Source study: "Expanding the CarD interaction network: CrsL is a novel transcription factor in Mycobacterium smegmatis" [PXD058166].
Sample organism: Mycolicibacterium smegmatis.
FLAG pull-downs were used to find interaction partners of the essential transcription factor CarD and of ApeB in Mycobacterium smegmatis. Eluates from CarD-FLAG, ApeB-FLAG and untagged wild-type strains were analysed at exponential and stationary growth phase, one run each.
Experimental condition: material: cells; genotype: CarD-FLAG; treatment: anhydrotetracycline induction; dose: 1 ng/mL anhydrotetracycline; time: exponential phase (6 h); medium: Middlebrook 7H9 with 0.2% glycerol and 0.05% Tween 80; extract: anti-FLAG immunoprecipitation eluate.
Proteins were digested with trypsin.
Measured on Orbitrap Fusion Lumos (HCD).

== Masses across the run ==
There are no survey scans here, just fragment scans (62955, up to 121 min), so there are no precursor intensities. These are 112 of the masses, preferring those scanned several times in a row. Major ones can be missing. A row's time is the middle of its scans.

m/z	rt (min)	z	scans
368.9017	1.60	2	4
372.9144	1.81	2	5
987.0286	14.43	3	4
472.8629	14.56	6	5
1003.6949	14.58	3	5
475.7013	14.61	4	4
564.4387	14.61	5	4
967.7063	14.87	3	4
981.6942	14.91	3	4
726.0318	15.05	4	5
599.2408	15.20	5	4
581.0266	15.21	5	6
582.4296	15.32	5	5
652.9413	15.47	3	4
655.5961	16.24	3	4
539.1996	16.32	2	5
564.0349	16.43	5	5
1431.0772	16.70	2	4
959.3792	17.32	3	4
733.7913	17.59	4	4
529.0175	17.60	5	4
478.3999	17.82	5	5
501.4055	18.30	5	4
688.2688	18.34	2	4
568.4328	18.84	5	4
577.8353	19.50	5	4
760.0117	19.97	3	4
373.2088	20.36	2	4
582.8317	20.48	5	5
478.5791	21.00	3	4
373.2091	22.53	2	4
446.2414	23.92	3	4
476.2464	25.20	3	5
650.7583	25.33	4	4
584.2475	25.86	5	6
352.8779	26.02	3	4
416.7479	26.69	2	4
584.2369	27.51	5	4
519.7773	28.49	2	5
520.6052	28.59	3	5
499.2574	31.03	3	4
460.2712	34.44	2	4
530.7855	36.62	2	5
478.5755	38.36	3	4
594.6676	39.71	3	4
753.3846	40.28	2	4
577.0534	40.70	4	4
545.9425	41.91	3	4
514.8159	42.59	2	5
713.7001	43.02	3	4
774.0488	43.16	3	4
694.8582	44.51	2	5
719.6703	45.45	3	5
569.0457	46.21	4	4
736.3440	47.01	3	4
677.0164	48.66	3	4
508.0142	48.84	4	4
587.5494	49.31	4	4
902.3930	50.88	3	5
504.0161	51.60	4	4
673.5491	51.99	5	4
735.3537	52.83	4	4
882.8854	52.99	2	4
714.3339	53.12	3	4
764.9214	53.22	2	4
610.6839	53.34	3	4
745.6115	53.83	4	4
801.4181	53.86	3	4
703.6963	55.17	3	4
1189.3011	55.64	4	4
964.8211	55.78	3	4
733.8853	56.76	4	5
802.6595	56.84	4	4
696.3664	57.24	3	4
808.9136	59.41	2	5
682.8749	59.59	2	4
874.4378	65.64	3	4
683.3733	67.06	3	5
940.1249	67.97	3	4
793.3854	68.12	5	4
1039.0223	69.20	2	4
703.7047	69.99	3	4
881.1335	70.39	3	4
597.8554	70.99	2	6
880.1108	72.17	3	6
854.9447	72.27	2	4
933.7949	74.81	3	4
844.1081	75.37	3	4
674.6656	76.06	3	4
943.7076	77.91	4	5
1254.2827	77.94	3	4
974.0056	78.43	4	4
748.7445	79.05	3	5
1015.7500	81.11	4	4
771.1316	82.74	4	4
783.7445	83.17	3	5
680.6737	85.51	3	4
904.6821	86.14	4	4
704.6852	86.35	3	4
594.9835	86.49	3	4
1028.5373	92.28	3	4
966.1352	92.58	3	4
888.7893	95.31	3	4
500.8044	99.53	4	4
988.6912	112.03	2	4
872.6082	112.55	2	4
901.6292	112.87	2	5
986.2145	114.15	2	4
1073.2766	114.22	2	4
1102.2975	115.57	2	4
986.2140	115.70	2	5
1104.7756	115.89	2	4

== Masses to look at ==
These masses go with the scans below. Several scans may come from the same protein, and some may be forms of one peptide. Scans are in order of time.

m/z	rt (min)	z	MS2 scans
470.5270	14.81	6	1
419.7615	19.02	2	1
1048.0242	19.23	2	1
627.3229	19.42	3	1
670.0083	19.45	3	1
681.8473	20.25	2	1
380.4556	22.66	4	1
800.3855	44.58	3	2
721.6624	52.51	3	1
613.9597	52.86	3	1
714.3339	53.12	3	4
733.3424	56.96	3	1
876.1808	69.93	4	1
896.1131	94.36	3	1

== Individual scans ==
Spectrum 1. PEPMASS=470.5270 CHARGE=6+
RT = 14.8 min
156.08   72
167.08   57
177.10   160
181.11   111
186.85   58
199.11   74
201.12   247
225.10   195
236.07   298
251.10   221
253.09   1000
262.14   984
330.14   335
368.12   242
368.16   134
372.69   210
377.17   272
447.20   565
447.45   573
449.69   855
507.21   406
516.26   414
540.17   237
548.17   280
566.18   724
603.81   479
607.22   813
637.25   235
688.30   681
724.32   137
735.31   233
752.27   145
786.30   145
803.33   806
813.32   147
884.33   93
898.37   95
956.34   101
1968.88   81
Ranked matches: no confident match

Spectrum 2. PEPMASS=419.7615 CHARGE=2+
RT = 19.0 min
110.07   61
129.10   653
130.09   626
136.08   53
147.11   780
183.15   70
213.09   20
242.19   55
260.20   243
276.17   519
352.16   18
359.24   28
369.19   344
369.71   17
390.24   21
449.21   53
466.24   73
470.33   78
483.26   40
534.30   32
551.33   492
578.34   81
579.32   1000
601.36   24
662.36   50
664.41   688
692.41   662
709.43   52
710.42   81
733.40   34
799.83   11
Ranked matches: {"(-17.03)-QTRPILK": "85%"}
Protein: Keratin, type I cytoskeletal 16 (KRT16, P08779, Homo sapiens) (or a close relative), a common contaminant
Peak annotations:
m/z 579.32: b5
m/z 147.11: y1
m/z 664.41: a6
m/z 692.41: b6
m/z 129.10: y1-H2O
m/z 130.09: y1-NH3
m/z 551.33: a5
m/z 369.19: b3
m/z 260.20: y2
m/z 470.33: y4
m/z 466.24: b4
m/z 242.19: y2-H2O
m/z 449.21: b4-NH3
m/z 213.09: b2
m/z 352.16: b3-NH3

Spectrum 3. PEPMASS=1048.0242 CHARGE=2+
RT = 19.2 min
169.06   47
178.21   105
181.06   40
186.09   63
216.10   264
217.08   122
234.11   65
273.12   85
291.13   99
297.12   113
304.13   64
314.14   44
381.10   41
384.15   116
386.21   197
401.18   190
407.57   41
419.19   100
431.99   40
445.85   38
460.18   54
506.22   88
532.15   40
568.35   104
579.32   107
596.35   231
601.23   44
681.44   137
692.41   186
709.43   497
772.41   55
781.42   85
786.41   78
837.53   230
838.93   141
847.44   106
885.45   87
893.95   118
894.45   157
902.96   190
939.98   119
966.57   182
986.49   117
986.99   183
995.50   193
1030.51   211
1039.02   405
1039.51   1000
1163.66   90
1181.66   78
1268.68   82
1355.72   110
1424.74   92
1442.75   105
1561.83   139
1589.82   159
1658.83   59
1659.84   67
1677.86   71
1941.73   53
Ranked matches: {"QTRPILKEQSSSSFSQGQS": "99%"}
Protein: Keratin, type I cytoskeletal 16 (KRT16, P08779, Homo sapiens) (or a close relative), a common contaminant
Peak annotations:
m/z 1039.51: precursor-NH3++
m/z 709.43: b6
m/z 1039.02: precursor-H2O++
m/z 216.10: y2-H2O
m/z 596.35: b5
m/z 837.53: b7
m/z 386.21: b3
m/z 995.50: b18++
m/z 401.18: y4-H2O
m/z 902.96: b16++
m/z 692.41: b6-NH3
m/z 986.99: b18-NH3++
m/z 966.57: b8
m/z 1589.82: b14
m/z 894.45: b16-NH3++
m/z 838.93: b15++
m/z 1561.83: a14
m/z 681.44: a6
m/z 217.08: y2-NH3
m/z 893.95: b16-H2O++
m/z 986.49: b18-H2O++
m/z 1355.72: b12
m/z 579.32: b5-NH3
m/z 1442.75: b13
m/z 568.35: a5
m/z 419.19: y4
m/z 291.13: y3
m/z 1424.74: b13-H2O
m/z 1163.66: b10-H2O
m/z 506.22: y5
m/z 273.12: y3-H2O
m/z 1268.68: b11
m/z 1181.66: b10
m/z 786.41: b14-H2O++
m/z 234.11: y2
m/z 186.09: int(QG)
m/z 314.14: int(QGQ)

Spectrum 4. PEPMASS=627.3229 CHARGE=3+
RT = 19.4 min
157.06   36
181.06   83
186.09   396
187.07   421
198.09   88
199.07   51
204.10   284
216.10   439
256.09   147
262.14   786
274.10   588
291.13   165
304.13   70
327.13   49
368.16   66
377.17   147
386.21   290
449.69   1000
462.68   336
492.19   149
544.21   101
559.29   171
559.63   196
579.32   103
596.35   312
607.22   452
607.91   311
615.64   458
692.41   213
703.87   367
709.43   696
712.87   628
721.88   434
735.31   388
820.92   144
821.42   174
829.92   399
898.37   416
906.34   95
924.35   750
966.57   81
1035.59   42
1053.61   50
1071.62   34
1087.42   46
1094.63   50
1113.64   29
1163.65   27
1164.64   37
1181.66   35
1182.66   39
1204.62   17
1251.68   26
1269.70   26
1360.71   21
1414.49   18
Against scan 3, the neutral mass is about 215.09 Da lighter. Shared peaks include scan 3's b3, b5, b6, b8 and b10. Shifted by that mass: that scan's y4 to 204.10 (y2 here), y5 to 291.13 (y3 here).
Ranked matches: {"QTRPILKEQSSSSFSQG": "99%"}
Protein: Keratin, type I cytoskeletal 16 (KRT16, P08779, Homo sapiens) (or a close relative), a common contaminant
Peak annotations:
m/z 709.43: b6
m/z 712.87: b13-H2O++
m/z 274.10: y3-NH3
m/z 721.88: b13++
m/z 187.07: y2-NH3
m/z 829.92: b15-H2O++
m/z 186.09: y2-H2O
m/z 596.35: b5
m/z 386.21: b3
m/z 204.10: y2
m/z 692.41: b6-NH3
m/z 291.13: y3
m/z 579.32: b5-NH3
m/z 966.57: b8
m/z 1094.63: b9
m/z 1182.66: b10 13C
m/z 1164.64: b10-NH3
m/z 1181.66: b10
m/z 1163.65: b10-H2O

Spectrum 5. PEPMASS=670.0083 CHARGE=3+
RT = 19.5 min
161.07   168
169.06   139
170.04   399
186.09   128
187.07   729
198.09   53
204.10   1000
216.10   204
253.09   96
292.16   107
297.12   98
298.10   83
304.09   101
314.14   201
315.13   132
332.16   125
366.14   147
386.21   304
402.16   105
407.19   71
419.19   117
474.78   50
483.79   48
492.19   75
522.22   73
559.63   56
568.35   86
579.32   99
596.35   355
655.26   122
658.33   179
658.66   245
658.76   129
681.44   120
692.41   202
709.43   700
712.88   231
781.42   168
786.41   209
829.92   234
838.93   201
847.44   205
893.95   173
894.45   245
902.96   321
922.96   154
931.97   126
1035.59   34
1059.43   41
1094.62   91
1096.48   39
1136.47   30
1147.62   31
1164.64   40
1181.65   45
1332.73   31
Relative to scan 3, the neutral mass is about 87.03 Da lighter. Recurring here: scan 3's b3, b5, b6, b10, b15++ and b16++. Shifted by that mass: that scan's y3 to 204.10 (y2 here), y4 to 332.16 (y3 here), y5 to 419.19 (y4 here).
Ranked matches: {"QTRPILKEQSSSSFSQGQ": "99%"}
Protein: Keratin, type I cytoskeletal 16 (KRT16, P08779, Homo sapiens) (or a close relative), a common contaminant
Peak annotations:
m/z 204.10: y2
m/z 187.07: y2-NH3
m/z 709.43: b6
m/z 596.35: b5
m/z 902.96: b16++
m/z 386.21: b3
m/z 894.45: b16-NH3++
m/z 829.92: b15-H2O++
m/z 712.88: b13-H2O++
m/z 786.41: b14-H2O++
m/z 216.10: int(QS)
m/z 692.41: b6-NH3
m/z 838.93: b15++
m/z 314.14: y3-H2O
m/z 893.95: b16-H2O++
m/z 922.96: b17-NH3++
m/z 315.13: y3-NH3
m/z 186.09: y2-H2O
m/z 332.16: y3
m/z 681.44: a6
m/z 419.19: y4
m/z 402.16: y4-NH3
m/z 579.32: b5-NH3
m/z 1094.62: b9
m/z 568.35: a5
m/z 198.09: int(QS-H2O)
m/z 474.78: b8-H2O++
m/z 483.79: b8++
m/z 1181.65: b10
m/z 1164.64: b10-NH3

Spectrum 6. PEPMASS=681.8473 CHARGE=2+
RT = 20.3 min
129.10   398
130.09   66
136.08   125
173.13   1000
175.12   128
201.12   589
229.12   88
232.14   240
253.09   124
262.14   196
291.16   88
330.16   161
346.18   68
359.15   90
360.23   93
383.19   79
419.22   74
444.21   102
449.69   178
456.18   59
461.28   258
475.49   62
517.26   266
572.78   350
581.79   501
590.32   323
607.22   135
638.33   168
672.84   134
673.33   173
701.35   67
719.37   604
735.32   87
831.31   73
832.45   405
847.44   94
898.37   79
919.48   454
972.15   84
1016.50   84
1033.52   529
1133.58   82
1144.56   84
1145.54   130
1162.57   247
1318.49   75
Ranked matches: {"SLENSLEETKGR": "99%"}
Protein: Keratin, type I cytoskeletal 16 (KRT16, P08779, Homo sapiens) (or a close relative), a common contaminant
Peak annotations:
m/z 173.13: a2
m/z 719.37: y6
m/z 201.12: b2
m/z 1033.52: y9
m/z 581.79: y10++
m/z 919.48: y8
m/z 832.45: y7
m/z 572.78: y10-H2O++
m/z 590.32: y5
m/z 517.26: y9++
m/z 461.28: y4
m/z 1162.57: y10
m/z 232.14: y2
m/z 673.33: precursor-NH3++
m/z 638.33: y11++
m/z 330.16: b3
m/z 672.84: precursor-H2O++
m/z 1145.54: y10-NH3
m/z 175.12: y1
m/z 444.21: b4
m/z 360.23: y3
m/z 1016.50: y9-NH3
m/z 1144.56: y10-H2O
m/z 701.35: y6-H2O

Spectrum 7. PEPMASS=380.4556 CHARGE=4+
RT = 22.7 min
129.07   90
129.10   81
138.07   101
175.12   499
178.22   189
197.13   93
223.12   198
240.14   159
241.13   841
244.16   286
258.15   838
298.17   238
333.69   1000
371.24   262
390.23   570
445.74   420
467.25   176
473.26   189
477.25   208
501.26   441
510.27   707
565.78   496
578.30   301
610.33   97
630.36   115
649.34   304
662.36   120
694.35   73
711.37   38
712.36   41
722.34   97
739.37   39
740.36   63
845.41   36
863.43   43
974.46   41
Ranked matches: {"TRLEQ(-17.03)EIATYRR": "70%"}
Protein: Keratin, type I cytoskeletal 16 (KRT16, P08779, Homo sapiens) (or a close relative), a common contaminant, if the peptide is right
Peak annotations:
m/z 333.69: y5++
m/z 241.13: b2-NH3
m/z 258.15: b2
m/z 510.27: y8++
m/z 390.23: y6++
m/z 175.12: y1
m/z 565.78: y9-H2O++
m/z 501.26: y8-H2O++
m/z 445.74: y7-H2O++
m/z 649.34: y5-NH3
m/z 578.30: y4-NH3
m/z 371.24: b3
m/z 298.17: y4++
m/z 477.25: y3-NH3
m/z 473.26: y11+++
m/z 240.14: b2-H2O
m/z 722.34: b6-H2O
m/z 740.36: b6
m/z 712.36: a6

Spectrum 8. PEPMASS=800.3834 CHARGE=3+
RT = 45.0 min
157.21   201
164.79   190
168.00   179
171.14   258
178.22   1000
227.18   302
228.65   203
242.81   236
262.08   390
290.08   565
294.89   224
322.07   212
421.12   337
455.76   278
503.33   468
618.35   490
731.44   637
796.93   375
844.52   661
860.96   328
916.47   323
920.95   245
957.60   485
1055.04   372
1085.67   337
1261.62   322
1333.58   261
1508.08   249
Ranked matches: {"C(+57.02)EMEQQSQEYQILLDVKTR selected as M+1": "99%"}
Protein: Keratin, type I cytoskeletal 16 (KRT16, P08779, Homo sapiens) (or a close relative), a common contaminant
Peak annotations:
m/z 844.52: y7
m/z 731.44: y6
m/z 290.08: b2
m/z 618.35: y5
m/z 957.60: y8
m/z 503.33: y4
m/z 262.08: a2
m/z 796.93: y13++
m/z 1055.04: y17++
m/z 1085.67: y9
m/z 421.12: b3
m/z 860.96: y14++
m/z 916.47: y15-NH3++
m/z 227.18: int(IL)

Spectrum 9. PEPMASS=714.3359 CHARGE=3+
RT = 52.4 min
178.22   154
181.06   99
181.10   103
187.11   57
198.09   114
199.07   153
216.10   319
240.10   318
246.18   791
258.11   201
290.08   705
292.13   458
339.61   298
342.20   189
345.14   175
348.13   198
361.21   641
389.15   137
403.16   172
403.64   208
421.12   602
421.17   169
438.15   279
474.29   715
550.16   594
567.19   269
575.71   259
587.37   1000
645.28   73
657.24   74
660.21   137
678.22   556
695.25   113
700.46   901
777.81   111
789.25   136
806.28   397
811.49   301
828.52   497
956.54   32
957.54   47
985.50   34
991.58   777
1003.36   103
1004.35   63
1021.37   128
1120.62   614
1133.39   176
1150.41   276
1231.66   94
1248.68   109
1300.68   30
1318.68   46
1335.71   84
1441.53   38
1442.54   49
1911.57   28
Ranked matches: {"C(+57.02)EMEQQSQEYQILLDVK": "99%"}
Protein: Keratin, type I cytoskeletal 16 (KRT16, P08779, Homo sapiens) (or a close relative), a common contaminant
Peak annotations:
m/z 587.37: y5
m/z 700.46: y6
m/z 246.18: y2
m/z 991.58: y8
m/z 474.29: y4
m/z 290.08: b2
m/z 361.21: y3
m/z 1120.62: y9
m/z 421.12: b3
m/z 550.16: b4
m/z 678.22: b5
m/z 828.52: y7
m/z 292.13: int(YQ)
m/z 806.28: b6
m/z 216.10: int(QS)
m/z 240.10: int(EQ-H2O)
m/z 811.49: y7-NH3
m/z 1150.41: b9
m/z 258.11: int(EQ)
m/z 342.20: int(LLD)
m/z 1133.39: b9-NH3
m/z 345.14: int(SQE)
m/z 403.16: int(QEY-H2O)
m/z 421.17: int(QEY)
m/z 389.15: int(MEQ)
m/z 660.21: b5-H2O
m/z 789.25: b6-NH3
m/z 1021.37: b8
m/z 198.09: int(QS-H2O)
m/z 1248.68: y10
m/z 1003.36: b8-H2O
m/z 1231.66: y10-NH3
m/z 1335.71: y11
m/z 1004.35: b8-NH3
m/z 1442.54: b11 13C
m/z 1318.68: y11-NH3
m/z 1441.53: b11

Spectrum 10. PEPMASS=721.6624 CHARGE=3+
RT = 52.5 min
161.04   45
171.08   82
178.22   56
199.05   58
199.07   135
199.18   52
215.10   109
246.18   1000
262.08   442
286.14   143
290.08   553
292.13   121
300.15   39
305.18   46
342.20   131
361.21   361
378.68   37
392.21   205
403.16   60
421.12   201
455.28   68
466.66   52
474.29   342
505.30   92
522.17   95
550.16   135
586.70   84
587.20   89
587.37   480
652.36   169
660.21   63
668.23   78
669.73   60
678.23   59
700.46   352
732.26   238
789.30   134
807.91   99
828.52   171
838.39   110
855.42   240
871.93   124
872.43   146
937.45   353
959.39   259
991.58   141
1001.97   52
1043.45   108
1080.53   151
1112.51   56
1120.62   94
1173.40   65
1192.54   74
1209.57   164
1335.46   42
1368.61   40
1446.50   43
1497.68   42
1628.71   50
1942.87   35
Ranked matches: not identified

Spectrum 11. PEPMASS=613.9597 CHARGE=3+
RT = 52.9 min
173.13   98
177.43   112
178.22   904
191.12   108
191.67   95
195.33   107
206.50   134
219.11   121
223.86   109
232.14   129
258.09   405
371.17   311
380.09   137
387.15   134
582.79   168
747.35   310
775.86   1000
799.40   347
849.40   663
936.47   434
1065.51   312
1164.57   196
Ranked matches: {"AAFGDDVVEHYLNYAR": "90%"}
Protein: Gamma-glutamylisopropylamide synthetase (MSMEG_2595, A0QVJ4)
Peak annotations:
m/z 775.86: y13++
m/z 849.40: y14++
m/z 936.47: y7
m/z 799.40: y6
m/z 1065.51: y8
m/z 747.35: y12++
m/z 1164.57: y9
m/z 582.79: y9++
m/z 387.15: int(GDDV)
m/z 219.11: int(AF)
m/z 191.12: int(AF-CO)

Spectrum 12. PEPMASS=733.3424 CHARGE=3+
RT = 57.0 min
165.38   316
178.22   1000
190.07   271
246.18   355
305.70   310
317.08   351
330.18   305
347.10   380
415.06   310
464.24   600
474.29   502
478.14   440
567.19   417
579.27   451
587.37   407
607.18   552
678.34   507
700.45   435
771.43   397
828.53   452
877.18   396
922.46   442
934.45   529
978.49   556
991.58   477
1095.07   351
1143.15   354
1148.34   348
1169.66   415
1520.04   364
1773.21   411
Compared with scan 9, this peptide measures about 57.02 Da heavier. The peaks in common include that scan's y2, y4, y5, y6, y7 and y8. Shifted by that mass: that scan's b2 to 347.10, b3 to 478.14, b4 to 607.18.
Ranked matches: {"(+57.02)-C(+57.02)EMEQQSQEYQILLDVK": "70%"}
Protein: Keratin, type I cytoskeletal 16 (KRT16, P08779, Homo sapiens) (or a close relative), a common contaminant, if the peptide is right
Peak annotations:
m/z 607.18: b4
m/z 474.29: y4
m/z 991.58: y8
m/z 828.53: y7
m/z 478.14: b3
m/z 700.45: y6
m/z 587.37: y5
m/z 347.10: b2
m/z 246.18: y2

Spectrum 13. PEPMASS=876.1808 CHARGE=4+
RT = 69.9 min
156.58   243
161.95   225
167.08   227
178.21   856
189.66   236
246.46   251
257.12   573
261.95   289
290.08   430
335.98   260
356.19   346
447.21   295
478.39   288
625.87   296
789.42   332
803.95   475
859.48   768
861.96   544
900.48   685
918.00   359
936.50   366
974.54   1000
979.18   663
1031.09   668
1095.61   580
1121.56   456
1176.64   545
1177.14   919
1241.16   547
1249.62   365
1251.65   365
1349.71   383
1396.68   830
Ranked matches: {"C(+57.02)EMEQQSQEYQILLDVKTRLEQEIATYR": "90%"}
Protein: Keratin, type I cytoskeletal 16 (KRT16, P08779, Homo sapiens) (or a close relative), a common contaminant
Peak annotations:
m/z 974.54: y16++
m/z 1177.14: y19++ 13C
m/z 1031.09: y17++
m/z 1241.16: y20++
m/z 1176.64: y19++
m/z 803.95: y13++
m/z 290.08: b2
m/z 918.00: y15++
Looks chimeric with: GGAAVFQMMGLC(+57.02)QILR/2 at m/z 876.44, with b4 257.12, b5 356.19, y7 859.48, y9 1121.56, y10 1249.62, y11 1396.68

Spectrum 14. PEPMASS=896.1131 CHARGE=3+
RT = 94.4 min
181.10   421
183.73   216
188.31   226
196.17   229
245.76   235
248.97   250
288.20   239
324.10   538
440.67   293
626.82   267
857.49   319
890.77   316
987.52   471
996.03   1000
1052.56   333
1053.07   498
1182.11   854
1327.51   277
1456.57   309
Ranked matches: no reliable match

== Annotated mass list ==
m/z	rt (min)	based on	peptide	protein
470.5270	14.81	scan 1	unknown	-
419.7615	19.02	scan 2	(-17.03)-QTRPILK	KRT16 of Homo sapiens (or a close relative), a contaminant
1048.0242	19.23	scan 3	QTRPILKEQSSSSFSQGQS	KRT16 of Homo sapiens (or a close relative), a contaminant
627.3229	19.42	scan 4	QTRPILKEQSSSSFSQG	KRT16 of Homo sapiens (or a close relative), a contaminant
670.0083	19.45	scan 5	QTRPILKEQSSSSFSQGQ	KRT16 of Homo sapiens (or a close relative), a contaminant
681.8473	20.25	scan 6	SLENSLEETKGR	KRT16 of Homo sapiens (or a close relative), a contaminant
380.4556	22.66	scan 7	TRLEQ(-17.03)EIATYRR (uncertain)	KRT16 of Homo sapiens (or a close relative), a contaminant, if the peptide is right
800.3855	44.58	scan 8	C(+57.02)EMEQQSQEYQILLDVKTR selected as M+1	KRT16 of Homo sapiens (or a close relative), a contaminant
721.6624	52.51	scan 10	unknown	-
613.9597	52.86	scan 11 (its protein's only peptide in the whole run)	AAFGDDVVEHYLNYAR	Gamma-glutamylisopropylamide synthetase (A0QVJ4) (rests on one peptide)
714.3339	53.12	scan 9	C(+57.02)EMEQQSQEYQILLDVK	KRT16 of Homo sapiens (or a close relative), a contaminant
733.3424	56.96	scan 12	(+57.02)-C(+57.02)EMEQQSQEYQILLDVK (uncertain)	KRT16 of Homo sapiens (or a close relative), a contaminant, if the peptide is right
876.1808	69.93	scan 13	C(+57.02)EMEQQSQEYQILLDVKTRLEQEIATYR	KRT16 of Homo sapiens (or a close relative), a contaminant
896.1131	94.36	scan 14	unknown	-

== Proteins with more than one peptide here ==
- Scans 2, 3, 4, 5, 6, 8, 9 and 13: 8 peptides of Keratin, type I cytoskeletal 16 (KRT16, P08779, Homo sapiens), a common contaminant. These scans cover residues 356-367, 391-418 and 454-472 of its 473 residues. Scans 7 and 12 may belong here too.